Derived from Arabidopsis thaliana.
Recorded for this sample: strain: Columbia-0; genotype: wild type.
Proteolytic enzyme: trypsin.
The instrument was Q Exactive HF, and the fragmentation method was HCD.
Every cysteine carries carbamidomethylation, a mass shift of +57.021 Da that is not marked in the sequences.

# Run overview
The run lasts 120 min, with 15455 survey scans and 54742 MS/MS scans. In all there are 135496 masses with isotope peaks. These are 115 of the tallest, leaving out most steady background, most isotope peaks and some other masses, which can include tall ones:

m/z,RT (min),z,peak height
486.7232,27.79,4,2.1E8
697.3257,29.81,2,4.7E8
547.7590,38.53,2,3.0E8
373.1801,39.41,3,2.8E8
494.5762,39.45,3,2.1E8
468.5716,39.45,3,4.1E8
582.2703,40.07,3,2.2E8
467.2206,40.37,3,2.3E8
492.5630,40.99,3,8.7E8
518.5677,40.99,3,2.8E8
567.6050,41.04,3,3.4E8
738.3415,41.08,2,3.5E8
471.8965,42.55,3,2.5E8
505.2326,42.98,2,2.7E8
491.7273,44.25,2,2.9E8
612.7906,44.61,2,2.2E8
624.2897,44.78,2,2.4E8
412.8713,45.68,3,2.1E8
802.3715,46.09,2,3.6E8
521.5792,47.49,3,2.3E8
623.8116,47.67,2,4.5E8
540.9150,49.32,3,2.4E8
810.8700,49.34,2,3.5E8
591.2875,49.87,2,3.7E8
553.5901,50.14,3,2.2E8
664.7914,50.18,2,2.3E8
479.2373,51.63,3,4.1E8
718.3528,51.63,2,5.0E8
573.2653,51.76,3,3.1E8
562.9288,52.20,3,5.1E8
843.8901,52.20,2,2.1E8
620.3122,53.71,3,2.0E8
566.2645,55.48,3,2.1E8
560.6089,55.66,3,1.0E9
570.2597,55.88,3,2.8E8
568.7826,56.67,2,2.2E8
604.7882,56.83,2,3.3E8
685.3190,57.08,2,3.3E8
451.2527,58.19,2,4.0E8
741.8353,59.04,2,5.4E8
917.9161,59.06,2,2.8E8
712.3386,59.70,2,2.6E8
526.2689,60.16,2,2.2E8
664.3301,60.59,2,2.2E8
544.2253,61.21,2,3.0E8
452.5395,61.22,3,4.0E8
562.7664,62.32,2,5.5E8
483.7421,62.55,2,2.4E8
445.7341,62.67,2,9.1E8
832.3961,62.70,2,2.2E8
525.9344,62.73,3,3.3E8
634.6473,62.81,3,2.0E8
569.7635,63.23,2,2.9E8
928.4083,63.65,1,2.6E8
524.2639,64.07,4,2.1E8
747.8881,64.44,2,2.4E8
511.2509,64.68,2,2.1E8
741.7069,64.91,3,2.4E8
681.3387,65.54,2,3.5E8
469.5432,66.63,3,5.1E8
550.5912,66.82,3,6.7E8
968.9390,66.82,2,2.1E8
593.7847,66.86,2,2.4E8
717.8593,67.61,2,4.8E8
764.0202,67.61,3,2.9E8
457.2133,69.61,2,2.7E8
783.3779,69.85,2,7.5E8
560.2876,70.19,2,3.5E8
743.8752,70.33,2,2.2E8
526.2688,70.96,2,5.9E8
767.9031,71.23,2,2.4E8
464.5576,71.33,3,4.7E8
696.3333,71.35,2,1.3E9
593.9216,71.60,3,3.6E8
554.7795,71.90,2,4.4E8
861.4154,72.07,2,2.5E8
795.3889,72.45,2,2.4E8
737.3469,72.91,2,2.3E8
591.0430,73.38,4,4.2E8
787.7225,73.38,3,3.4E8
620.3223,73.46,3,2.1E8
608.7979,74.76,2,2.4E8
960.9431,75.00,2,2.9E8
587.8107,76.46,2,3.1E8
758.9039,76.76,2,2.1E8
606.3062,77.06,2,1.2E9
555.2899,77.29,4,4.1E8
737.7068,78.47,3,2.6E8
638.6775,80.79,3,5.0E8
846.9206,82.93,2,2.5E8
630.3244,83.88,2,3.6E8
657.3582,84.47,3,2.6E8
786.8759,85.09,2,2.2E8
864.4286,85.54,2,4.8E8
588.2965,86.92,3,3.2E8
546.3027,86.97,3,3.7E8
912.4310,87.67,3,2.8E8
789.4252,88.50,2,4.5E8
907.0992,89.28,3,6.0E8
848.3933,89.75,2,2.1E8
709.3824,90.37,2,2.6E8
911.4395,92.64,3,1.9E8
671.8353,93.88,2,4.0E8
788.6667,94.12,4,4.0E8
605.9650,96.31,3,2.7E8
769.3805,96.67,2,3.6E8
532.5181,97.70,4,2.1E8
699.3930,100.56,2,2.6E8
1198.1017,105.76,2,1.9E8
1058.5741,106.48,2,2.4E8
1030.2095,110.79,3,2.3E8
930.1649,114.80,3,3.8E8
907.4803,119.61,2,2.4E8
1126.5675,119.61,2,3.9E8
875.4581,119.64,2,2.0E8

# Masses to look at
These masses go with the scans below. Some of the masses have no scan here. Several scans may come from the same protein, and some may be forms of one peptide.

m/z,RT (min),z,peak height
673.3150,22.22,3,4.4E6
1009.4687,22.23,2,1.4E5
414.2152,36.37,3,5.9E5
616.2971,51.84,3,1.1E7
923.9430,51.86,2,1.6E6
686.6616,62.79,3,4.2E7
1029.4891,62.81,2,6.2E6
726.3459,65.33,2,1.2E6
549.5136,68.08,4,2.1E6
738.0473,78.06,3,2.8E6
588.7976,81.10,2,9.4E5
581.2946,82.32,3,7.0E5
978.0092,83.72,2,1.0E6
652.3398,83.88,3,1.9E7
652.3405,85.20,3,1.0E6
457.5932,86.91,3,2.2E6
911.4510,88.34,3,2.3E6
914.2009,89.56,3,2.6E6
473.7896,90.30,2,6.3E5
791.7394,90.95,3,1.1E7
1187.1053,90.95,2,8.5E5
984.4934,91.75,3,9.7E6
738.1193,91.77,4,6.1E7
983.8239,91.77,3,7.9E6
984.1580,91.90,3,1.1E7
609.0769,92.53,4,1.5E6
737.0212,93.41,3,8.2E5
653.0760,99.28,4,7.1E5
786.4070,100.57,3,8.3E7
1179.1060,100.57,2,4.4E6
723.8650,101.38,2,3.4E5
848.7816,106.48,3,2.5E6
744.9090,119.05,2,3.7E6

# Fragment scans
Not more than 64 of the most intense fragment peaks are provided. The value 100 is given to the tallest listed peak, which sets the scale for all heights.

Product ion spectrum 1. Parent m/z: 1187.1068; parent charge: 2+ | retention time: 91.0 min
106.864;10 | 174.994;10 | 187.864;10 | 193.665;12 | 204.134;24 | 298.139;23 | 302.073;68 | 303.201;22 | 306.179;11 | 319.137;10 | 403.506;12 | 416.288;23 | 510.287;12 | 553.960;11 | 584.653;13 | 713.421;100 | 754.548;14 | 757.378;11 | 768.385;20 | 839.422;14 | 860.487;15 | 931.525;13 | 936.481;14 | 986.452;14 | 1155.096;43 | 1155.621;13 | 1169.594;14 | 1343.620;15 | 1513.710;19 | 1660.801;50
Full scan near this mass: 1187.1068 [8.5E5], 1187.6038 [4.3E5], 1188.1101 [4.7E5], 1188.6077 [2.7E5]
Marked peaks: 204.134 y2+ | 303.201 y3+ | 416.288 y4+ | 713.421 y7+ | 860.487 y8+ | 931.525 y9+ | 936.481 y17++ | 768.385 b7+ | 839.422 b8+ | 986.452 b9+ | 1343.620 b12+ | 1513.710 b14+ | 757.378 b14++ | 1660.801 b15+ | 298.139 int. PAE
Peptide: TLTSVHEAM(ox)LEDVAFPAEIVGK 99%
Source protein: Small ribosomal subunit protein eS7x (RPS7C, Q8LD03)

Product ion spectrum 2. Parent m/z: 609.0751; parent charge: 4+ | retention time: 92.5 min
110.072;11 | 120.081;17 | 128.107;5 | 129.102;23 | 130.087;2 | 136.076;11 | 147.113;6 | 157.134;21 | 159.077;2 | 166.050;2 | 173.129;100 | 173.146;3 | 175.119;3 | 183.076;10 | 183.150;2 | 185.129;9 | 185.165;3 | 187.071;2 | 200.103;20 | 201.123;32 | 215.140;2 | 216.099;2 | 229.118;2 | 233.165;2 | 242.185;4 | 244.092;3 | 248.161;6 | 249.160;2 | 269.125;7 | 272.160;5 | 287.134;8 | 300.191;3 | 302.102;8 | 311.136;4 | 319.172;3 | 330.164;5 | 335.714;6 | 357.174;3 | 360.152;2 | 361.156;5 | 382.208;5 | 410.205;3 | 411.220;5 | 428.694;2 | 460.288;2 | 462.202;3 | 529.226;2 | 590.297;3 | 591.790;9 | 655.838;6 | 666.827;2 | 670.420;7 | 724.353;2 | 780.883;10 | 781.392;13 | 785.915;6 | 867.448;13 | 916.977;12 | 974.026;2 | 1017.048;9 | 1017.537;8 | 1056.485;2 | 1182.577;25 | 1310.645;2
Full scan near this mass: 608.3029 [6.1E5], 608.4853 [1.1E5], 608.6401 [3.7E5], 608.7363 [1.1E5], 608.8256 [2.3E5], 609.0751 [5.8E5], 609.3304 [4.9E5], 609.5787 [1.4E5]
Marked peaks: 147.113 y1+ | 1182.577 y11+ | 591.790 y11++ | 655.838 y12++ | 785.915 y14++ | 867.448 y15++ | 916.977 y16++ | 1017.048 y18++ | 201.123 b2+ | 272.160 b3+ | 129.102 y1-H2O+ | 130.087 y1-NH3+ | 382.208 b4-H2O+ | 173.129 a2+ | 157.134 int. IA-CO | 159.077 int. SA | 185.129 int. IA | 200.103 int. AQ | 216.099 int. QS | 242.185 int. LK | 269.125 int. AQS-H2O | 287.134 int. AQS | 300.191 int. SIV | 311.136 int. YF | 410.205 int. VYF | 110.072 imm. H | 120.081 imm. F | 136.076 imm. Y
Peptide: SIAQSIVYFLKPGSSAHEQLEK with an M+1 precursor 90%
Source protein: Proteasome activator subunit 4 (PA200, F4JC97)

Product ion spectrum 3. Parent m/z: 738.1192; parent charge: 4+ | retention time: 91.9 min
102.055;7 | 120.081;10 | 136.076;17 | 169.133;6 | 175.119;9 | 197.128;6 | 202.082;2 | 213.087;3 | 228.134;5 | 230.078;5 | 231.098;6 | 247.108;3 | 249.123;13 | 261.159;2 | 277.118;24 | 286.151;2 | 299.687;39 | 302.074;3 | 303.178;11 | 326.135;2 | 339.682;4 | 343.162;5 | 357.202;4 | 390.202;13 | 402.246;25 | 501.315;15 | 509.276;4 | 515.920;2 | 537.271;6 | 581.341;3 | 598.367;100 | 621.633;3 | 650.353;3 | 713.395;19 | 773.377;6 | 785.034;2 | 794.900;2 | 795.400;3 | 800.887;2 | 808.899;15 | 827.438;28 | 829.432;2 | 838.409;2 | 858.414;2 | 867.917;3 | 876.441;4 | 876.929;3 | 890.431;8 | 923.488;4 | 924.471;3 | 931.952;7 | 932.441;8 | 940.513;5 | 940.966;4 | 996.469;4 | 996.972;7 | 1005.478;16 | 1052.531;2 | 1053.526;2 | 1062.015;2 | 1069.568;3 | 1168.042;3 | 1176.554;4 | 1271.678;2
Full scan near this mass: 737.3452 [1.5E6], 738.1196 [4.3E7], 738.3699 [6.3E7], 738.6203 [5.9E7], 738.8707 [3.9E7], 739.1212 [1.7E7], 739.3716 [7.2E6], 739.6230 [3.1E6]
Marked peaks: 175.119 y1+ | 303.178 y2+ | 402.246 y3+ | 501.315 y4+ | 598.367 y5+ | 299.687 y5++ | 713.395 y6+ | 357.202 y6++ | 827.438 y7+ | 940.513 y8+ | 1069.568 y9+ | 277.118 b2+ | 390.202 b3+ | 537.271 b4+ | 650.353 b5+ | 1271.678 b10+ | 773.377 b12++ | 515.920 b12+++ | 808.899 b13++ | 890.431 b14++ | 1005.478 b16++ | 1062.015 b17++ | 1176.554 b19++ | 286.151 y2-NH3+ | 581.341 y5-NH3+ | 923.488 y8-NH3+ | 1052.531 y9-NH3+ | 931.952 b15-H2O++ | 932.441 b15-NH3++ | 996.469 b16-H2O++ | 1168.042 b19-NH3++ | 249.123 a2+ | 509.276 a4+ | 169.133 int. PV-CO | 197.128 int. PV | 202.082 int. ND-CO | 213.087 int. DP | 228.134 int. IN | 230.078 int. ND | 231.098 int. TE | 261.159 int. LF | 343.162 int. LND | 102.055 imm. E | 120.081 imm. F | 136.076 imm. Y | 996.972 b16-H2O++ 13C | 1053.526 y9-NH3+ 13C
Peptide: FELFINKHELCNAYTELNDPVVQR 99%
Source protein: Lysine--tRNA ligase, cytoplasmic (At3g11710, Q9ZPI1)

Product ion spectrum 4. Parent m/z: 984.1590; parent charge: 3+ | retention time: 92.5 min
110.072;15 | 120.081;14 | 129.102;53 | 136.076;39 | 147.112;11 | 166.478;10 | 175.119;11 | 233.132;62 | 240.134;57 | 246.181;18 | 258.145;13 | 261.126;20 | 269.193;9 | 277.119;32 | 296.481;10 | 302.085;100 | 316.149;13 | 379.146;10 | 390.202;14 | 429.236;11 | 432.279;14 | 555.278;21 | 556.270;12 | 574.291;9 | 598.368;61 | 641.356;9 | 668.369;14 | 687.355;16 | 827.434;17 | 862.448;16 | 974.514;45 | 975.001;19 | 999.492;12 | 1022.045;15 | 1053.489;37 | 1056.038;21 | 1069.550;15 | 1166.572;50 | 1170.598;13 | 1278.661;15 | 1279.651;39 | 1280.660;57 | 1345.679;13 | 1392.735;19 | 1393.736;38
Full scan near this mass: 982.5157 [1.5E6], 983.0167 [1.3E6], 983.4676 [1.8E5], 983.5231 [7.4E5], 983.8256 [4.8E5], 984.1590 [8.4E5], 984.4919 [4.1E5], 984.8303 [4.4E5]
Marked peaks: 175.119 y1+ | 598.368 y5+ | 827.434 y7+ | 1069.550 y9+ | 1170.598 y10+ | 277.119 b2+ | 390.202 b3+ | 1053.489 b17-NH3++ | 110.072 imm. H | 120.081 imm. F | 136.076 imm. Y
Peptide: FELFINKHELCNAYTELNDPVVQR with an M+1 precursor 85%
Source protein: Lysine--tRNA ligase, cytoplasmic (At3g11710, Q9ZPI1)

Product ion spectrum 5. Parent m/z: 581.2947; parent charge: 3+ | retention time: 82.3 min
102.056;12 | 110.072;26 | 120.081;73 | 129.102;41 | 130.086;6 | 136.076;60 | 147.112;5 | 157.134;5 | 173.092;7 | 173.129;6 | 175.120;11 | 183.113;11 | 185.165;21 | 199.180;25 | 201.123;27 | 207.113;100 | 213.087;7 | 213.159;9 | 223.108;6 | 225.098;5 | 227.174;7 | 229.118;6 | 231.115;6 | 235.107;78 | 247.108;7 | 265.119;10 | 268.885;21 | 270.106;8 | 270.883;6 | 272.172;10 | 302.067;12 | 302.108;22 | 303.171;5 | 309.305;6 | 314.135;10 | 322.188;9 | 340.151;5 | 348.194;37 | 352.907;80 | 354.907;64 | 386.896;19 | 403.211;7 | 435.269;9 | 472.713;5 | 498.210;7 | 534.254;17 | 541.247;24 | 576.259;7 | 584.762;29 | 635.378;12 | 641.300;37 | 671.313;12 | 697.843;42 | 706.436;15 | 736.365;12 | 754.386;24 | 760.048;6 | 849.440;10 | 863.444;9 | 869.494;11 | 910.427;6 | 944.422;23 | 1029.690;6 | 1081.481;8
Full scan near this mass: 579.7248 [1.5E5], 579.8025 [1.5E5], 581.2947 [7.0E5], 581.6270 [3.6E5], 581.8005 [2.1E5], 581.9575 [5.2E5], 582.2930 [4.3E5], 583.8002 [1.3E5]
Marked peaks: 175.120 y1+ | 272.172 y2+ | 403.211 y3+ | 534.254 y4+ | 671.313 y5+ | 944.422 y7+ | 472.713 y7++ | 1081.481 y8+ | 541.247 y8++ | 584.762 y9++ | 641.300 y10++ | 697.843 y11++ | 754.386 y12++ | 235.107 b2+ | 348.194 b3+ | 576.259 y9-NH3++ | 207.113 a2+ | 173.129 int. LS-CO | 183.113 int. LS-H2O | 199.180 int. IL-CO | 201.123 int. LS | 225.098 int. SH | 227.174 int. IL | 498.210 int. LSHC | 110.072 imm. H | 120.081 imm. F
Peptide: SFILLSHCLHMMPR 99%
Source protein: Lysine--tRNA ligase, cytoplasmic (At3g11710, Q9ZPI1)

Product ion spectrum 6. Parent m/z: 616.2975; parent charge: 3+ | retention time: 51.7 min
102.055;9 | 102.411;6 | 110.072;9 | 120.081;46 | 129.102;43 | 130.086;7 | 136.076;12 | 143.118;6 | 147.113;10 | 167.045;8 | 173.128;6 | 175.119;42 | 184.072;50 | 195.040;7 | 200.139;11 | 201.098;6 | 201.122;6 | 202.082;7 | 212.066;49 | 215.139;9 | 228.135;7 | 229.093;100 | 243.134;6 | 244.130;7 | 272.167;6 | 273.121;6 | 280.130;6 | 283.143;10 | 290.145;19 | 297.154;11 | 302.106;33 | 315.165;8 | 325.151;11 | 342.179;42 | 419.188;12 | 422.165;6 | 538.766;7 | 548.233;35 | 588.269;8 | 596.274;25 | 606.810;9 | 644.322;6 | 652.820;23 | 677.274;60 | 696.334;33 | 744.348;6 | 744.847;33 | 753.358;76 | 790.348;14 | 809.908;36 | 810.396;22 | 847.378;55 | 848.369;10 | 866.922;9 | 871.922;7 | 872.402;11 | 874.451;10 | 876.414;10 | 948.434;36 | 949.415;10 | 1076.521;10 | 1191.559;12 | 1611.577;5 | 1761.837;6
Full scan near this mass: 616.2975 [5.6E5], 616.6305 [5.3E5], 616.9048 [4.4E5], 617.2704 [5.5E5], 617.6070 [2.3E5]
Marked peaks: 175.119 y1+ | 290.145 y2+ | 419.188 y3+ | 548.233 y4+ | 677.274 y5+ | 790.348 y6+ | 847.378 y7+ | 948.434 y8+ | 1076.521 y9+ | 538.766 y9++ | 1191.559 y10+ | 596.274 y10++ | 652.820 y11++ | 696.334 y12++ | 753.358 y13++ | 809.908 y14++ | 866.922 y15++ | 229.093 b2+ | 342.179 b3+ | 273.121 y2-NH3+ | 744.348 y13-H2O++ | 744.847 y13-NH3++ | 212.066 b2-NH3+ | 325.151 b3-NH3+ | 201.098 a2+ | 173.128 int. SL-CO | 184.072 int. NS-H2O | 200.139 int. NL-CO | 201.122 int. SL | 202.082 int. NS | 215.139 int. LE-CO | 228.135 int. NL | 243.134 int. LE | 244.130 int. DK | 297.154 int. LNS-H2O | 315.165 int. LNS | 102.055 imm. E
Peptide: NNLNSLDKTGLEEEDR 99%
Source protein: Exportin-T (PSD, Q7PC79)

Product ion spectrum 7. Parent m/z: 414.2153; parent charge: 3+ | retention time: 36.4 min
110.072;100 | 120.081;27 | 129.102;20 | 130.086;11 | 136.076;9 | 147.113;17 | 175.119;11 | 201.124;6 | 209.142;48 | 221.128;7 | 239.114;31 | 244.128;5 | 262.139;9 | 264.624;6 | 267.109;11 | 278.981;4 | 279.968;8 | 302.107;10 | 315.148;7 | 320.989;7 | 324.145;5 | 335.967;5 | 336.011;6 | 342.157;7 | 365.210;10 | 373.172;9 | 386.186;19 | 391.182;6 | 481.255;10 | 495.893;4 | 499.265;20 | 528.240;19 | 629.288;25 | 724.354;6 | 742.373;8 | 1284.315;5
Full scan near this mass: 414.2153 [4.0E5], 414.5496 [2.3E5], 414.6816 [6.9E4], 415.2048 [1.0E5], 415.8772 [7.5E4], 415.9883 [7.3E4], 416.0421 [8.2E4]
Marked peaks: 147.113 y1+ | 262.139 y2+ | 391.182 y3+ | 528.240 y4+ | 264.624 y4++ | 629.288 y5+ | 315.148 y5++ | 742.373 y6+ | 239.114 b2+ | 386.186 b3+ | 499.265 b4+ | 129.102 y1-H2O+ | 130.086 y1-NH3+ | 244.128 y2-H2O+ | 373.172 y3-H2O+ | 724.354 y6-H2O+ | 481.255 b4-H2O+ | 267.109 int. HE | 110.072 imm. H | 120.081 imm. F
Peptide: HTFILTHEDK 99%
Source protein: Proteasome activator subunit 4 (PA200, F4JC97)

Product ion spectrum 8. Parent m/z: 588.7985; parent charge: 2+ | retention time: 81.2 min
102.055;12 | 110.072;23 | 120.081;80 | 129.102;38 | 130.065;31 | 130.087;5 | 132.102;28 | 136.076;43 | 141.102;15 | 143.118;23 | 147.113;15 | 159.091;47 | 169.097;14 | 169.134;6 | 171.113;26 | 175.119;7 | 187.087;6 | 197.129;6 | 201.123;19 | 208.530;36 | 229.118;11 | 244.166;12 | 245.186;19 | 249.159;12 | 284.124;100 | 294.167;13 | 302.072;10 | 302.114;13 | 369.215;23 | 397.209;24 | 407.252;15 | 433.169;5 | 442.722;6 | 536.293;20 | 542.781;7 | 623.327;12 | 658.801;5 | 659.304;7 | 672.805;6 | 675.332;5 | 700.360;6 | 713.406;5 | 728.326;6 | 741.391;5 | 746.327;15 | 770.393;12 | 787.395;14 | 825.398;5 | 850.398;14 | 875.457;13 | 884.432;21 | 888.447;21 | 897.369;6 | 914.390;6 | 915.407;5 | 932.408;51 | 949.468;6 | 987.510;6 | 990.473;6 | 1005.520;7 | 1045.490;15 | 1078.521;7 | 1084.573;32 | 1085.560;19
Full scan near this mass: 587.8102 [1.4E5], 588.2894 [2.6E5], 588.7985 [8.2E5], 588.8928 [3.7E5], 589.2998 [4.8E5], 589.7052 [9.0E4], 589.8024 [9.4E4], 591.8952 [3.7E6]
Marked peaks: 132.102 y1+ | 245.186 y2+ | 659.304 b6+ | 746.327 b7+ | 932.408 b8+ | 1045.490 b9+ | 728.326 b7-H2O+ | 914.390 b8-H2O+ | 159.091 imm. W
Peptide: VKDDNSSWIL 90%
Source protein: Probable sucrose-phosphatase 3b (SPP3B, Q93XN8)

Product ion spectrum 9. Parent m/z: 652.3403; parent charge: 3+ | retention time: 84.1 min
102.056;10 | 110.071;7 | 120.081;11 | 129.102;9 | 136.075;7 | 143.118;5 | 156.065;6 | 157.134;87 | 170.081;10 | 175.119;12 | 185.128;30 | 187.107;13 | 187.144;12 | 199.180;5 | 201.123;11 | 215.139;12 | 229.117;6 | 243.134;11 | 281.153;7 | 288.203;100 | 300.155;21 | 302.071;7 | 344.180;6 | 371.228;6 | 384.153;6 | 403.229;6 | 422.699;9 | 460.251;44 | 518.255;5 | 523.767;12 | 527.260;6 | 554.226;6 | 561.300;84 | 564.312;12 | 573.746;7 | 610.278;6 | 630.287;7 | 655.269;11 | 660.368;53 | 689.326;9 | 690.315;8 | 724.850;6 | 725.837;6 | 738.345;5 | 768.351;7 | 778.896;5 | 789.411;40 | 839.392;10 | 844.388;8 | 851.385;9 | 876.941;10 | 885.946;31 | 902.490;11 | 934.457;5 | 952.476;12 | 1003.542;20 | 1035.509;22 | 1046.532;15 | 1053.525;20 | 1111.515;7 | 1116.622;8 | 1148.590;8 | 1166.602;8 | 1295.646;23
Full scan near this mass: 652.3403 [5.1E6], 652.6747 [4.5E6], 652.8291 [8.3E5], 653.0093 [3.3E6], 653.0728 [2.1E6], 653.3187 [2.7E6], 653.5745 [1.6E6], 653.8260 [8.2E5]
Marked peaks: 175.119 y1+ | 288.203 y2+ | 403.229 y3+ | 460.251 y4+ | 561.300 y5+ | 281.153 y5++ | 660.368 y6+ | 789.411 y7+ | 902.490 y8+ | 1003.542 y9+ | 1116.622 y10+ | 778.896 y14++ | 885.946 y16++ | 185.128 b2+ | 300.155 b3+ | 738.345 b7+ | 839.392 b8+ | 952.476 b9+ | 1053.525 b10+ | 527.260 b10++ | 1166.602 b11+ | 1295.646 b12+ | 876.941 y16-H2O++ | 934.457 b9-H2O+ | 1035.509 b10-H2O+ | 518.255 b10-H2O++ | 1148.590 b11-H2O+ | 157.134 a2+ | 187.107 int. VS | 187.144 int. TI-CO | 201.123 int. VT | 215.139 int. TI | 229.117 int. ID | 243.134 int. LE | 344.180 int. TLE | 102.056 imm. E | 110.071 imm. H
Peptide: AIDVSDHTITLEVTGDLR 99%
Source protein: Acetolactate synthase small subunit 2, chloroplastic (AHASS2, Q9FFF4)

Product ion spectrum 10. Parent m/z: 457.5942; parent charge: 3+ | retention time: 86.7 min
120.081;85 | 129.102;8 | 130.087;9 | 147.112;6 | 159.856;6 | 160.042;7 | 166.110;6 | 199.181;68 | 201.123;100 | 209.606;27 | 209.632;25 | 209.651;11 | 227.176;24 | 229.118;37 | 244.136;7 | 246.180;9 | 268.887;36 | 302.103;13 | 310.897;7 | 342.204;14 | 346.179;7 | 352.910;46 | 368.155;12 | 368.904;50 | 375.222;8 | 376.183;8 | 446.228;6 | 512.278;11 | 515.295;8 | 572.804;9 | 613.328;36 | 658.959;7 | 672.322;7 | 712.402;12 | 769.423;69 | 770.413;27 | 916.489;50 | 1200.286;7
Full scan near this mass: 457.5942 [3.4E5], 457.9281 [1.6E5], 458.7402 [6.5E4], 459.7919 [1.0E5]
Marked peaks: 147.112 y1+ | 246.180 y2+ | 375.222 y3+ | 512.278 y4+ | 613.328 y5+ | 712.402 y6+ | 769.423 y7+ | 916.489 y8+ | 515.295 y9++ | 572.804 y10++ | 227.176 b2+ | 342.204 b3+ | 129.102 y1-H2O+ | 130.087 y1-NH3+ | 199.181 a2+ | 201.123 int. VT | 229.118 int. LD | 368.155 int. THE | 120.081 imm. F
Peptide: ILDLFGVTHEVK 99%
Source protein: phosphoribosylaminoimidazole carboxylase (AN1_LOCUS10229, A0A654EZT9)

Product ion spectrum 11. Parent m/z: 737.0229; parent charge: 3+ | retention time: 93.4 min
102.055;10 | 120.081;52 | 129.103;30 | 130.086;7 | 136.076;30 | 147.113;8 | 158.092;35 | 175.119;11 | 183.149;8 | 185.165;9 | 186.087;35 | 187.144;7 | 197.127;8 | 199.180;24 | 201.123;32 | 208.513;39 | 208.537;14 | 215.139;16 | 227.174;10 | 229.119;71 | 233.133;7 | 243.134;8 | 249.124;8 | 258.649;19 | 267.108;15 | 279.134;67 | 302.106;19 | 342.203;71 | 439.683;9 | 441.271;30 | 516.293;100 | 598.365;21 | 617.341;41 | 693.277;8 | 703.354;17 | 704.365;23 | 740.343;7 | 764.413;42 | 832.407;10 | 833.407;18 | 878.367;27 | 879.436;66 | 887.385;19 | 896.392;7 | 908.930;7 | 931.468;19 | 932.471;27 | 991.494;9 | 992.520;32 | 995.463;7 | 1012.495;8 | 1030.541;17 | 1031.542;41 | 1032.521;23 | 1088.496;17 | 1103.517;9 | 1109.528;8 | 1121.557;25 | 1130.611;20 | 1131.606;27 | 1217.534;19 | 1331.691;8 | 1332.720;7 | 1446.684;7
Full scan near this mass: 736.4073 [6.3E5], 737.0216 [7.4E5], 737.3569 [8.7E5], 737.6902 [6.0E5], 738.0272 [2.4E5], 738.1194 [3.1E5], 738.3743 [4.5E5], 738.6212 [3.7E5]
Marked peaks: 175.119 y1+ | 516.293 y4+ | 258.649 y4++ | 617.341 y5+ | 764.413 y6+ | 879.436 y7+ | 992.520 y8+ | 1121.557 y9+ | 1331.691 y11+ | 1012.495 y17++ | 186.087 b2+ | 878.367 b8+ | 439.683 b8++ | 1088.496 b10+ | 1217.534 b11+ | 887.385 b16-NH3++ | 158.092 a2+ | 201.123 int. ID-CO | 215.139 int. IE-CO | 229.119 int. ID | 243.134 int. IE | 249.124 int. FT | 102.055 imm. E | 120.081 imm. F | 136.076 imm. Y
Peptide: NANGYDKDPIEIDFTPPFR 99%
Source protein: Lysine--tRNA ligase, cytoplasmic (At3g11710, Q9ZPI1)

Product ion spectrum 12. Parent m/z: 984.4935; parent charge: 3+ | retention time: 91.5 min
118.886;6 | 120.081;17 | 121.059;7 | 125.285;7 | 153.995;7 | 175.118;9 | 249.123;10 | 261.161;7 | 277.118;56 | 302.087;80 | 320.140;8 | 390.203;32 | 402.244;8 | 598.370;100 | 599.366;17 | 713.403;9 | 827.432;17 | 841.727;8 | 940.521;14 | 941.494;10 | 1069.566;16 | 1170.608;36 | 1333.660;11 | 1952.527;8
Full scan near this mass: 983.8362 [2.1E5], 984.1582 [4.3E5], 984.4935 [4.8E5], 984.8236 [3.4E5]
Marked peaks: 175.118 y1+ | 402.244 y3+ | 598.370 y5+ | 713.403 y6+ | 827.432 y7+ | 940.521 y8+ | 1069.566 y9+ | 1170.608 y10+ | 1333.660 y11+ | 277.118 b2+ | 390.203 b3+ | 249.123 a2+ | 261.161 int. LF | 120.081 imm. F
Peptide: FELFINKHELCNAYTELNDPVVQR with an M+2 precursor 85%
Source protein: Lysine--tRNA ligase, cytoplasmic (At3g11710, Q9ZPI1)

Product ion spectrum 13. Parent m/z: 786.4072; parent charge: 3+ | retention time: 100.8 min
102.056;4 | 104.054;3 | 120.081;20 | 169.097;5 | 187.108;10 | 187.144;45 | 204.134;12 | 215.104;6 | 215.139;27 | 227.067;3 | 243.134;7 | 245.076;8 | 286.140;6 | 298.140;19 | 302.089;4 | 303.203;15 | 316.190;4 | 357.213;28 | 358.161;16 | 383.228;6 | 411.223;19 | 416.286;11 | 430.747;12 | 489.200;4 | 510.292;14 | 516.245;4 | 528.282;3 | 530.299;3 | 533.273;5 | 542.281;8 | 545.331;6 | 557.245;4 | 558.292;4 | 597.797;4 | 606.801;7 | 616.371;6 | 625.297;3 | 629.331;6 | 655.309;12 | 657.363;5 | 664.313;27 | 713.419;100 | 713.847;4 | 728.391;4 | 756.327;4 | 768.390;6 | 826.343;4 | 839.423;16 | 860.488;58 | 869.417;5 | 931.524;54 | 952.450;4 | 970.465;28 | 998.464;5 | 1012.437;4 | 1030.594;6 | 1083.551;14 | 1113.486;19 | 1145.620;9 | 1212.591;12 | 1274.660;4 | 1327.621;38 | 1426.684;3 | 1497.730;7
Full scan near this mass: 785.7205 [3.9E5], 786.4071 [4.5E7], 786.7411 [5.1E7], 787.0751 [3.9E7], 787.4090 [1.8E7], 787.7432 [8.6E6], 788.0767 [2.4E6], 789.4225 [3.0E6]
Against scan 1, this peptide measures about 16.00 Da lighter. Shared peaks include that scan's b7+, b8+, y2+, y3+, y4+, y7+, y8+ and y9+. Moved by the same mass: that scan's b9+ to 970.465, b12+ to 1327.621, b14+ to 1497.730.
Marked peaks: 204.134 y2+ | 303.203 y3+ | 416.286 y4+ | 545.331 y5+ | 616.371 y6+ | 713.419 y7+ | 357.213 y7++ | 860.488 y8+ | 430.747 y8++ | 931.524 y9+ | 1030.594 y10+ | 1145.620 y11+ | 1274.660 y12+ | 215.139 b2+ | 316.190 b3+ | 768.390 b7+ | 839.423 b8+ | 970.465 b9+ | 1083.551 b10+ | 542.281 b10++ | 1212.591 b11+ | 606.801 b11++ | 1327.621 b12+ | 664.313 b12++ | 1426.684 b13+ | 713.847 b13++ | 1497.730 b14+ | 187.108 y2-NH3+ | 952.450 b9-H2O+ | 533.273 b10-H2O++ | 597.797 b11-H2O++ | 655.309 b12-H2O++ | 187.144 a2+ | 169.097 int. PA | 215.104 int. DV | 227.067 int. ED-H2O | 243.134 int. LE | 245.076 int. ED | 286.140 int. DVA | 298.140 int. PAE | 358.161 int. LED | 411.223 int. PAEI | 489.200 int. MLED | 510.292 int. PAEIV | 102.056 imm. E | 104.054 imm. M | 120.081 imm. F
Peptide: TLTSVHEAMLEDVAFPAEIVGK 99%
Source protein: Small ribosomal subunit protein eS7x (RPS7C, Q8LD03)

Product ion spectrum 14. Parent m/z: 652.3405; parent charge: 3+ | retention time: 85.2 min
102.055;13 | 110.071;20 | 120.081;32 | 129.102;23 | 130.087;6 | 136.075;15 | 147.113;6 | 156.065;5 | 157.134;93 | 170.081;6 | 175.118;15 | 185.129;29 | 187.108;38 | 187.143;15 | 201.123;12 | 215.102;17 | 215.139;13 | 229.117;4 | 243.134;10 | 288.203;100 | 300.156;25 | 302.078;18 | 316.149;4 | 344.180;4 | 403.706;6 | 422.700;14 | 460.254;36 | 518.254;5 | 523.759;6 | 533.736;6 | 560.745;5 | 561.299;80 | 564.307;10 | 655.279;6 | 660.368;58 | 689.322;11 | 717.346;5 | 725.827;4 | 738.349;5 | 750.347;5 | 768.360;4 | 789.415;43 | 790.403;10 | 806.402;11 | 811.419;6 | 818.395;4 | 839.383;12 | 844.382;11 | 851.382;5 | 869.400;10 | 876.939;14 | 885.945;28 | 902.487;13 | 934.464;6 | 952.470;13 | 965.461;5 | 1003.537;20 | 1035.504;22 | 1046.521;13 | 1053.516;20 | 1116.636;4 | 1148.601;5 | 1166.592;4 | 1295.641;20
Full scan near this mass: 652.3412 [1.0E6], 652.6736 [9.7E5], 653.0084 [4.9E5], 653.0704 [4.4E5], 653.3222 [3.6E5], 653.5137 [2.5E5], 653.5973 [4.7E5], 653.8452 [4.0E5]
The same precursor as scan 9. Recurring here: scan 9's y4+, y5+, y6+, y7+, y8+, y9+, y10+ and y16++.
Marked peaks: 175.118 y1+ | 288.203 y2+ | 460.254 y4+ | 561.299 y5+ | 660.368 y6+ | 789.415 y7+ | 902.487 y8+ | 1003.537 y9+ | 1116.636 y10+ | 885.945 y16++ | 185.129 b2+ | 300.156 b3+ | 738.349 b7+ | 839.383 b8+ | 952.470 b9+ | 1053.516 b10+ | 1166.592 b11+ | 1295.641 b12+ | 876.939 y16-H2O++ | 934.464 b9-H2O+ | 1035.504 b10-H2O+ | 518.254 b10-H2O++ | 1148.601 b11-H2O+ | 157.134 a2+ | 187.108 int. VS | 187.143 int. TI-CO | 201.123 int. VT | 215.102 int. DV | 215.139 int. TI | 229.117 int. ID | 243.134 int. LE | 344.180 int. TLE | 102.055 imm. E | 110.071 imm. H
Peptide: AIDVSDHTITLEVTGDLR 99%
Source protein: Acetolactate synthase small subunit 2, chloroplastic (AHASS2, Q9FFF4)

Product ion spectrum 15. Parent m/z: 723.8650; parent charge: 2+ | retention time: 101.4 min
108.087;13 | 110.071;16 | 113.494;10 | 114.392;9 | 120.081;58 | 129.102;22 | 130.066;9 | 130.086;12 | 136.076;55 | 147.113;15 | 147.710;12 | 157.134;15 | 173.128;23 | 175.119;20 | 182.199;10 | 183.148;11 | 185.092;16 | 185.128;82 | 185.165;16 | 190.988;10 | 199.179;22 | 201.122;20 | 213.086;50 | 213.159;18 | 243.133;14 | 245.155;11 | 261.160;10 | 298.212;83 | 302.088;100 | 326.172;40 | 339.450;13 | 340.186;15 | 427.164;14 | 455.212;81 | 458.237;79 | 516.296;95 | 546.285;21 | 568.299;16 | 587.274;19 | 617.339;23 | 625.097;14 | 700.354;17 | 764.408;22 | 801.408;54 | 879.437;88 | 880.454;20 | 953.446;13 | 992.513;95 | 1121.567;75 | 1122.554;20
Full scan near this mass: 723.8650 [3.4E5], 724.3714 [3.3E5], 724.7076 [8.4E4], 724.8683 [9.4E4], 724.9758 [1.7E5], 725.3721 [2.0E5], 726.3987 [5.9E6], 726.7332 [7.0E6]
Compared with scan 11, this peptide measures about 762.33 Da lighter. The peaks in common include scan 11's y1+, y4+, y5+, y6+, y7+, y8+ and y9+. Moved by the same mass: that scan's b10+ to 326.172 (b3+ here), b11+ to 455.212 (b4+ here).
Marked peaks: 175.119 y1+ | 516.296 y4+ | 617.339 y5+ | 764.408 y6+ | 879.437 y7+ | 992.513 y8+ | 1121.567 y9+ | 213.086 b2+ | 326.172 b3+ | 455.212 b4+ | 568.299 b5+ | 185.092 a2+ | 243.133 int. IE | 340.186 int. PIE | 120.081 imm. F
Peptide: DPIEIDFTPPFR 99%
Source protein: Lysine--tRNA ligase, cytoplasmic (At3g11710, Q9ZPI1)

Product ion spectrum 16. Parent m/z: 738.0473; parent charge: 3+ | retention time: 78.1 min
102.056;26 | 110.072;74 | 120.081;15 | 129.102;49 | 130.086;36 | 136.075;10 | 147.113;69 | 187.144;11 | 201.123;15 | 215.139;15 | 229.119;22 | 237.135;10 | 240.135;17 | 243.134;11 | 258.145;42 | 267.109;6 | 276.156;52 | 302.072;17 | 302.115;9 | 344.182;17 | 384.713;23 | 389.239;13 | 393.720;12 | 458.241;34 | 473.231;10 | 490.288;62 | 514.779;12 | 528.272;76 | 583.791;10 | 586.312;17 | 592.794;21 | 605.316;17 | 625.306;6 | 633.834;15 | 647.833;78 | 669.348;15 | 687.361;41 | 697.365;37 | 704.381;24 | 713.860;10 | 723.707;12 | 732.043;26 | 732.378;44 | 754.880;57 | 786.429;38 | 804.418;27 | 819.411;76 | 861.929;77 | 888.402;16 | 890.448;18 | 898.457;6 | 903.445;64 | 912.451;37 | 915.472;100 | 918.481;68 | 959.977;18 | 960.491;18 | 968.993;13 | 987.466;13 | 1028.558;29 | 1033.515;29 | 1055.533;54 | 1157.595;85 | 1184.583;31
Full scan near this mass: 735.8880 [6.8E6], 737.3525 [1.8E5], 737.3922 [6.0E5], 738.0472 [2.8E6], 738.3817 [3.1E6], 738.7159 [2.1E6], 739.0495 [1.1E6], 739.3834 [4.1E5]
Marked peaks: 147.113 y1+ | 276.156 y2+ | 389.239 y3+ | 490.288 y4+ | 605.316 y5+ | 704.381 y6+ | 819.411 y7+ | 918.481 y8+ | 1055.533 y9+ | 528.272 y9++ | 1184.583 y10+ | 592.794 y10++ | 713.860 y12++ | 473.231 b4+ | 586.312 b5+ | 687.361 b6+ | 344.182 b6++ | 786.429 b7+ | 393.720 b7++ | 915.472 b8+ | 458.241 b8++ | 1028.558 b9+ | 514.779 b9++ | 1157.595 b10+ | 647.833 b11++ | 697.365 b12++ | 754.880 b13++ | 804.418 b14++ | 861.929 b15++ | 912.451 b16++ | 968.993 b17++ | 1033.515 b18++ | 129.102 y1-H2O+ | 130.086 y1-NH3+ | 258.145 y2-H2O+ | 237.135 y4-NH3++ | 583.791 y10-H2O++ | 669.348 b6-H2O+ | 384.713 b7-H2O++ | 903.445 b16-H2O++ | 960.491 b17-NH3++ | 732.043 p-H2O+++ | 732.378 p-NH3+++ | 187.144 int. LT-CO | 201.123 int. TV | 215.139 int. LT | 229.119 int. VE | 243.134 int. EI | 267.109 int. EH | 102.056 imm. E | 110.072 imm. H
Peptide: RCGVLTVEIEHVDVDTLEK 99%
Source protein: phosphoribosylaminoimidazole carboxylase (AN1_LOCUS10229, A0A654EZT9)

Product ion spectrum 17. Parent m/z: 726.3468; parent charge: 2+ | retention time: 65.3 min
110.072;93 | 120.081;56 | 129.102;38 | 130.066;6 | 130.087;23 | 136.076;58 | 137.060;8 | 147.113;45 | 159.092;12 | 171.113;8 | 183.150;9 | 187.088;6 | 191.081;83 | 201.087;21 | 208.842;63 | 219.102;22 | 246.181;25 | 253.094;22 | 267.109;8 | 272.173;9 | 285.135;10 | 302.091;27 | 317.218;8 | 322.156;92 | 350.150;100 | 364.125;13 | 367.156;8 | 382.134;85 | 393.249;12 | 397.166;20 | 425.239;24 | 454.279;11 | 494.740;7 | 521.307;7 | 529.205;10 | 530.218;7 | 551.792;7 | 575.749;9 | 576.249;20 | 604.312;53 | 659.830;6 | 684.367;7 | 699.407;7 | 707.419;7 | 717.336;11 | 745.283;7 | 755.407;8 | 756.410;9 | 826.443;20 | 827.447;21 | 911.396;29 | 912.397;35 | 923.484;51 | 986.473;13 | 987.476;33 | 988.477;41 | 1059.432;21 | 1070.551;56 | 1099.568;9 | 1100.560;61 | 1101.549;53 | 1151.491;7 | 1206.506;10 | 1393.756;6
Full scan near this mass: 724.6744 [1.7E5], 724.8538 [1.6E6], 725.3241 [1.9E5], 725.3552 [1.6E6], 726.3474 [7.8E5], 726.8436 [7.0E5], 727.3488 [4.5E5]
Marked peaks: 147.113 y1+ | 246.181 y2+ | 393.249 y3+ | 521.307 y4+ | 707.419 y6+ | 923.484 y8+ | 1070.551 y9+ | 604.312 y10++ | 382.134 b3+ | 529.205 b4+ | 745.283 b6+ | 1059.432 b9+ | 530.218 b9++ | 1206.506 b10+ | 129.102 y1-H2O+ | 130.087 y1-NH3+ | 659.830 y11-H2O++ | 364.125 b3-H2O+ | 717.336 p-H2O++ | 110.072 imm. H | 120.081 imm. F
Peptide: DEHFTDSVQFVK 99%
Source protein: Alpha/beta-Hydrolases superfamily protein (AN1_LOCUS4358, A0A654EJ99)

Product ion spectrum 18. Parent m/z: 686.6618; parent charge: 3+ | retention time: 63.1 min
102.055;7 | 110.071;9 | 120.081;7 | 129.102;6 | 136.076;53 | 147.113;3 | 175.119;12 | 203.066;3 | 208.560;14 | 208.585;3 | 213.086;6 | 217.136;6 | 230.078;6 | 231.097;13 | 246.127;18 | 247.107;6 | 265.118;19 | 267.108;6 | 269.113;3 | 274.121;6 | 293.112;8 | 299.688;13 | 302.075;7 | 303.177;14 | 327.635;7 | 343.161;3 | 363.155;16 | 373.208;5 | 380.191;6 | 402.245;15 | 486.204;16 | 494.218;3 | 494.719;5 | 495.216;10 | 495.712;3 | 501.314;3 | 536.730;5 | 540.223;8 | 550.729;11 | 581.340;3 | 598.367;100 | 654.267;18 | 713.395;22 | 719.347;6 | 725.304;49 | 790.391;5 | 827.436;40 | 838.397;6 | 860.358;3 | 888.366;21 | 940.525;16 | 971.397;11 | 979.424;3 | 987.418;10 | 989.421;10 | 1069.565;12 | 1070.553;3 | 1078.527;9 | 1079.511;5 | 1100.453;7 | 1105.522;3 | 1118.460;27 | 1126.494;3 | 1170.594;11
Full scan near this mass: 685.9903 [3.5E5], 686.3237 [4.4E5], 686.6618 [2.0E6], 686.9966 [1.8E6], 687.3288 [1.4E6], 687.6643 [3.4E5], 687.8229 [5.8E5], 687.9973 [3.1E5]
Against scan 3, the neutral mass is about 891.48 Da lighter. The peaks in common include that scan's y3+, y4+, y5+, y5++, y6+, y7+, y8+ and y9+. Shifted by that mass, divided by the ion's charge: scan 3's b10+ to 380.191 (b3+ here), b12++ to 327.635 (b5++ here), b13++ to 363.155 (b6++ here).
Marked peaks: 175.119 y1+ | 303.177 y2+ | 402.245 y3+ | 501.314 y4+ | 598.367 y5+ | 299.688 y5++ | 713.395 y6+ | 827.436 y7+ | 940.525 y8+ | 1069.565 y9+ | 267.108 b2+ | 380.191 b3+ | 540.223 b4+ | 654.267 b5+ | 327.635 b5++ | 725.304 b6+ | 363.155 b6++ | 888.366 b7+ | 989.421 b8+ | 495.216 b8++ | 1118.460 b9+ | 581.340 y5-NH3+ | 971.397 b8-H2O+ | 486.204 b8-H2O++ | 1100.453 b9-H2O+ | 550.729 b9-H2O++ | 213.086 int. DP | 230.078 int. ND | 231.097 int. TE | 246.127 int. LC-CO | 247.107 int. YT-H2O | 265.118 int. YT | 274.121 int. LC | 343.161 int. LND | 102.055 imm. E | 110.071 imm. H | 136.076 imm. Y
Peptide: HELCNAYTELNDPVVQR 99%
Source protein: Lysine--tRNA ligase, cytoplasmic (At3g11710, Q9ZPI1)

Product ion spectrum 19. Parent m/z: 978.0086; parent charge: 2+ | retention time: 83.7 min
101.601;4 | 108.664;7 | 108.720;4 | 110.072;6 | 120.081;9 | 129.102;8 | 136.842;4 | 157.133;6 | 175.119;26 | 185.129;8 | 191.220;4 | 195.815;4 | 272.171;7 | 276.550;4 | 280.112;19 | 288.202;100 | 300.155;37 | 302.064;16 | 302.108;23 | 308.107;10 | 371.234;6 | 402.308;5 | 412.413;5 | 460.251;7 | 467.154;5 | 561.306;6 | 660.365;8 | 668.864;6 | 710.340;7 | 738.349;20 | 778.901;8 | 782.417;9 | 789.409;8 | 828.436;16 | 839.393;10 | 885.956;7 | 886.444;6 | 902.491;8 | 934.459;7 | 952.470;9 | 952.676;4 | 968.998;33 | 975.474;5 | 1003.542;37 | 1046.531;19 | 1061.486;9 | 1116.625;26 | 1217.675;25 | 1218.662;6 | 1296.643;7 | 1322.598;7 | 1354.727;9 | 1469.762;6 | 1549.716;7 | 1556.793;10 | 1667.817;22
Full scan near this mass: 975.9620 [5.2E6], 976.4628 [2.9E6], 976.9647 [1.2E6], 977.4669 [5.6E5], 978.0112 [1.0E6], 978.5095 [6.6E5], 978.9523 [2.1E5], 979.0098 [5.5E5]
Same neutral mass as scan 14, at another charge. Shared peaks include that scan's y4+, y5+, y6+, y7+, y8+, y9+, y10+ and y16++.
Marked peaks: 175.119 y1+ | 288.202 y2+ | 460.251 y4+ | 561.306 y5+ | 660.365 y6+ | 789.409 y7+ | 902.491 y8+ | 1003.542 y9+ | 1116.625 y10+ | 1217.675 y11+ | 1354.727 y12+ | 1469.762 y13+ | 1556.793 y14+ | 778.901 y14++ | 828.436 y15++ | 885.956 y16++ | 185.129 b2+ | 300.155 b3+ | 738.349 b7+ | 839.393 b8+ | 952.470 b9+ | 1667.817 b16+ | 668.864 y12-H2O++ | 934.459 b9-H2O+ | 157.133 a2+ | 968.998 p-H2O++ | 110.072 imm. H
Peptide: AIDVSDHTITLEVTGDLR 99%
Source protein: Acetolactate synthase small subunit 2, chloroplastic (AHASS2, Q9FFF4)

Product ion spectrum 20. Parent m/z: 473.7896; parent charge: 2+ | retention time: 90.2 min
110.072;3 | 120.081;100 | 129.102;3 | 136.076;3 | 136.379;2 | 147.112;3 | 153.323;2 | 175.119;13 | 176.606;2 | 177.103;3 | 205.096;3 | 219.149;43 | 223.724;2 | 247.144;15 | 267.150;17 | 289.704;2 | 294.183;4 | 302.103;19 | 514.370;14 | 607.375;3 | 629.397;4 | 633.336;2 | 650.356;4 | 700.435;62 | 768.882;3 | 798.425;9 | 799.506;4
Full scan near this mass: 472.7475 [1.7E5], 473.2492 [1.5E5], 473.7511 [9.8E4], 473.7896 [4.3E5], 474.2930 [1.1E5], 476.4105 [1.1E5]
Marked peaks: 175.119 y1+ | 514.370 y4+ | 629.397 y5+ | 700.435 y6+ | 799.506 y7+ | 247.144 b2+ | 219.149 a2+ | 120.081 imm. F
Peptide: FVADLLLR 99%
Source protein: Alpha/beta-Hydrolases superfamily protein (AN1_LOCUS4358, A0A654EJ99)

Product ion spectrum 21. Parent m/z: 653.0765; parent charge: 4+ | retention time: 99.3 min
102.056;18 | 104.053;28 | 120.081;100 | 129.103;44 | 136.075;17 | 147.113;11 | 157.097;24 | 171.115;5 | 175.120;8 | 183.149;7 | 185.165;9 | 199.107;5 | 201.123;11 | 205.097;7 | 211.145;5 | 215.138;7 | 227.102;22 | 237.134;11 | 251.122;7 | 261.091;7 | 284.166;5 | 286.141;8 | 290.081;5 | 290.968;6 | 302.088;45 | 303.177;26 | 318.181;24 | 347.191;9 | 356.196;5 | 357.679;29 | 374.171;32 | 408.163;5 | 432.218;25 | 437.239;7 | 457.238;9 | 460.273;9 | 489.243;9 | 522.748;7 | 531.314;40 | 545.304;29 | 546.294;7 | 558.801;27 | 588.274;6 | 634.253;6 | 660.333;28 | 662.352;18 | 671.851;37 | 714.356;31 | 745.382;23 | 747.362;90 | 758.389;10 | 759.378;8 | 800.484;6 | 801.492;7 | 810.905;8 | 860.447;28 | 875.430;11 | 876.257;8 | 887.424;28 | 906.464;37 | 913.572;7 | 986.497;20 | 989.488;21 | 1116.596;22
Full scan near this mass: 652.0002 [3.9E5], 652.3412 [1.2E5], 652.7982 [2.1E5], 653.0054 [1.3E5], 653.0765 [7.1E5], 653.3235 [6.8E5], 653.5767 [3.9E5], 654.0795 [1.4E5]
Marked peaks: 175.120 y1+ | 303.177 y3+ | 432.218 y4+ | 545.304 y5+ | 660.333 y6+ | 747.362 y7+ | 860.447 y8+ | 989.488 y9+ | 237.134 b2+ | 906.464 b8+ | 1116.596 b10+ | 558.801 b10++ | 671.851 b12++ | 745.382 b13++ | 810.905 b14++ | 875.430 b15++ | 986.497 b9-NH3+ | 171.115 int. GI | 183.149 int. IP-CO | 199.107 int. PE-CO | 201.123 int. IS | 211.145 int. IP | 227.102 int. PE | 261.091 int. ME | 374.171 int. PEF | 437.239 int. PLPE | 634.253 int. PEFME | 102.056 imm. E | 104.053 imm. M | 120.081 imm. F
Peptide: VHFSQHGIPLPEFMEISDIEGAR 99%
Source protein: phosphoribosylaminoimidazole carboxylase (AN1_LOCUS10229, A0A654EZT9)

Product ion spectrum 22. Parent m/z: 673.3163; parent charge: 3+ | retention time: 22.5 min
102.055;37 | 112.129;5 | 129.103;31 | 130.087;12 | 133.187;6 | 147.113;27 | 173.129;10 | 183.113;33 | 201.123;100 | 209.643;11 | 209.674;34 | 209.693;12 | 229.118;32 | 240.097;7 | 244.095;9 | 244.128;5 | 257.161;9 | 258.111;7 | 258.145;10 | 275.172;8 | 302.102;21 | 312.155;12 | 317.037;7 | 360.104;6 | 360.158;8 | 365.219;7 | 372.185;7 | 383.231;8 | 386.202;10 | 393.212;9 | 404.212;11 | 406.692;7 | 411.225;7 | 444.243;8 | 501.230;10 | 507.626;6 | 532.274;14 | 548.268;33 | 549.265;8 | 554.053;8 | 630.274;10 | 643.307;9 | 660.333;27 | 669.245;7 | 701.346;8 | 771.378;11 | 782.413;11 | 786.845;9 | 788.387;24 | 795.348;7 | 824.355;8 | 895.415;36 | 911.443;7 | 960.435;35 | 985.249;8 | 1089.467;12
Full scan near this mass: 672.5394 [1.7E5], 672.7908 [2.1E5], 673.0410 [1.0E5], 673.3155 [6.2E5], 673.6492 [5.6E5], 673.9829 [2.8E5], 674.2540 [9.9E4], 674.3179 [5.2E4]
Marked peaks: 147.113 y1+ | 275.172 y2+ | 404.212 y3+ | 532.274 y4+ | 660.333 y5+ | 788.387 y6+ | 960.435 y8+ | 1089.467 y9+ | 795.348 y13++ | 895.415 y15++ | 229.118 b2+ | 129.103 y1-H2O+ | 130.087 y1-NH3+ | 257.161 y2-H2O+ | 258.145 y2-NH3+ | 386.202 y3-H2O+ | 643.307 y5-NH3+ | 786.845 y13-NH3++ | 312.155 b3-H2O+ | 411.225 b4-H2O+ | 782.413 b7-H2O+ | 911.443 b8-H2O+ | 549.265 b10-H2O++ | 102.055 a1+ | 201.123 a2+ | 240.097 int. QE-H2O | 244.128 int. KD | 258.111 int. QE | 372.185 int. KDQ | 444.243 int. TVKD | 501.230 int. KDQE
Peptide: EVTVKDQEEGDQQQEQK 99%
Source protein: Probable WRKY transcription factor 48 (WRKY48, Q9FGZ4)

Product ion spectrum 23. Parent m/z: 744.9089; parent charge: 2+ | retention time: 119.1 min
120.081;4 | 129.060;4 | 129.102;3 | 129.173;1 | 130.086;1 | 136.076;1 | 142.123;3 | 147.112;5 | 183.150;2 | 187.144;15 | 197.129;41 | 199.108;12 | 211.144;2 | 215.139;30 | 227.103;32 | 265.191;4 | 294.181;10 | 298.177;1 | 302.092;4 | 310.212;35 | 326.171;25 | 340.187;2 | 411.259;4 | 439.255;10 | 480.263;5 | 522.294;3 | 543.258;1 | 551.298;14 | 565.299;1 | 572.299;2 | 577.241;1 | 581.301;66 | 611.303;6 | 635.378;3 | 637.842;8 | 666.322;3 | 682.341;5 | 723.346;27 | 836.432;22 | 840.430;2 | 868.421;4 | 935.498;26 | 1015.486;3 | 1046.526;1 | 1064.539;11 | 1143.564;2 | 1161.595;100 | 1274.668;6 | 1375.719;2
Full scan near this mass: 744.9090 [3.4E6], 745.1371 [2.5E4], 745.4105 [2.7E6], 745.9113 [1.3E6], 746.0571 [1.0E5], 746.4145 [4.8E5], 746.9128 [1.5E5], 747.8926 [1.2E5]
Marked peaks: 147.112 y1+ | 294.181 y2+ | 480.263 y3+ | 551.298 y4+ | 666.322 y5+ | 723.346 y6+ | 836.432 y7+ | 935.498 y8+ | 1064.539 y9+ | 1161.595 y10+ | 581.301 y10++ | 1274.668 y11+ | 637.842 y11++ | 1375.719 y12+ | 215.139 b2+ | 129.102 y1-H2O+ | 130.086 y1-NH3+ | 1046.526 y9-H2O+ | 572.299 y10-H2O++ | 197.129 b2-H2O+ | 310.212 b3-H2O+ | 635.378 b6-H2O+ | 187.144 a2+ | 183.150 int. IP-CO | 199.108 int. PE-CO | 211.144 int. IP | 227.103 int. PE | 326.171 int. PEV | 340.187 int. IPE | 439.255 int. IPEV | 611.303 int. PEVLGD | 120.081 imm. F
Peptide: ITIPEVLGDAWFK 99%
Source protein: CBL-interacting serine/threonine-protein kinase 26 (CIPK26, Q84VQ3)

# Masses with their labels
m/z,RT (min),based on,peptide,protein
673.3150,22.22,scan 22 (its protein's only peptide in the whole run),EVTVKDQEEGDQQQEQK,WRKY48 (rests on one peptide)
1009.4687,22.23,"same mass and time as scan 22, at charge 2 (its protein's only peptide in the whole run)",EVTVKDQEEGDQQQEQK,WRKY48 (rests on one peptide)
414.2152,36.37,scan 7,HTFILTHEDK,PA200
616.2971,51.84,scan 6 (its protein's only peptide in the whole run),NNLNSLDKTGLEEEDR,PSD (rests on one peptide)
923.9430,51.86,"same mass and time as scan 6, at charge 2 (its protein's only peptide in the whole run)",NNLNSLDKTGLEEEDR,PSD (rests on one peptide)
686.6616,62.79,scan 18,HELCNAYTELNDPVVQR,At3g11710
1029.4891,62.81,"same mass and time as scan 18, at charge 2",HELCNAYTELNDPVVQR,At3g11710
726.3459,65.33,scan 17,DEHFTDSVQFVK,Alpha/beta-Hydrolases superfamily protein (A0A654EJ99)
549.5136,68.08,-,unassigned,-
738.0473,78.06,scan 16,RCGVLTVEIEHVDVDTLEK,phosphoribosylaminoimidazole carboxylase (A0A654EZT9)
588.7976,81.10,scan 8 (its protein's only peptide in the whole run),VKDDNSSWIL,SPP3B (rests on one peptide)
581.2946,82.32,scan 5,SFILLSHCLHMMPR,At3g11710
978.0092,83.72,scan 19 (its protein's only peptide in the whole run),AIDVSDHTITLEVTGDLR,AHASS2 (rests on one peptide)
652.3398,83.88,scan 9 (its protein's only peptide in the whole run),AIDVSDHTITLEVTGDLR,AHASS2 (rests on one peptide)
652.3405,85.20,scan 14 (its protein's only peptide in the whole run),AIDVSDHTITLEVTGDLR,AHASS2 (rests on one peptide)
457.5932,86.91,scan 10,ILDLFGVTHEVK,phosphoribosylaminoimidazole carboxylase (A0A654EZT9)
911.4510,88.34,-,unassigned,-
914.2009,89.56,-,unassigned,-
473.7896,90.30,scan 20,FVADLLLR,Alpha/beta-Hydrolases superfamily protein (A0A654EJ99)
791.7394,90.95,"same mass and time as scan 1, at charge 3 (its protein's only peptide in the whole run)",TLTSVHEAM(ox)LEDVAFPAEIVGK,RPS7C (rests on one peptide)
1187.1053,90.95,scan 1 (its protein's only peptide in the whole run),TLTSVHEAM(ox)LEDVAFPAEIVGK,RPS7C (rests on one peptide)
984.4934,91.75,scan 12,FELFINKHELCNAYTELNDPVVQR with an M+2 precursor,At3g11710
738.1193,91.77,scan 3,FELFINKHELCNAYTELNDPVVQR,At3g11710
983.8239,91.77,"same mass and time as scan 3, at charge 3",FELFINKHELCNAYTELNDPVVQR,At3g11710
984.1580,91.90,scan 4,FELFINKHELCNAYTELNDPVVQR with an M+1 precursor,At3g11710
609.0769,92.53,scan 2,SIAQSIVYFLKPGSSAHEQLEK with an M+1 precursor,PA200
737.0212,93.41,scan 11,NANGYDKDPIEIDFTPPFR,At3g11710
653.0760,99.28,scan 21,VHFSQHGIPLPEFMEISDIEGAR,phosphoribosylaminoimidazole carboxylase (A0A654EZT9)
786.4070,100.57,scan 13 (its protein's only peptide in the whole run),TLTSVHEAMLEDVAFPAEIVGK,RPS7C (rests on one peptide)
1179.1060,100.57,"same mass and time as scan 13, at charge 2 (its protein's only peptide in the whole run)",TLTSVHEAMLEDVAFPAEIVGK,RPS7C (rests on one peptide)
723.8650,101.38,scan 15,DPIEIDFTPPFR,At3g11710
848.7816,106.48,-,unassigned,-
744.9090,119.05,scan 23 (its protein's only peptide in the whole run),ITIPEVLGDAWFK,CIPK26 (rests on one peptide)

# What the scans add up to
- Scans 2 and 7: 2 peptides of Proteasome activator subunit 4 (PA200, F4JC97). These scans cover residues 290-311 and 1648-1657 of its 1811 residues.
- Scans 3, 4, 5, 11, 12, 15 and 18: 5 peptides of Lysine--tRNA ligase, cytoplasmic (At3g11710, Q9ZPI1). These scans cover residues 217-230, 410-428 and 520-543 of its 626 residues.
- Scans 10, 16 and 21: 3 peptides of phosphoribosylaminoimidazole carboxylase (AN1_LOCUS10229, A0A654EZT9). These scans cover residues 151-169, 195-217 and 496-507 of its 642 residues.
- Scans 17 and 20: 2 peptides of Alpha/beta-Hydrolases superfamily protein (AN1_LOCUS4358, A0A654EJ99). These scans cover residues 38-49 and 90-97 of its 235 residues.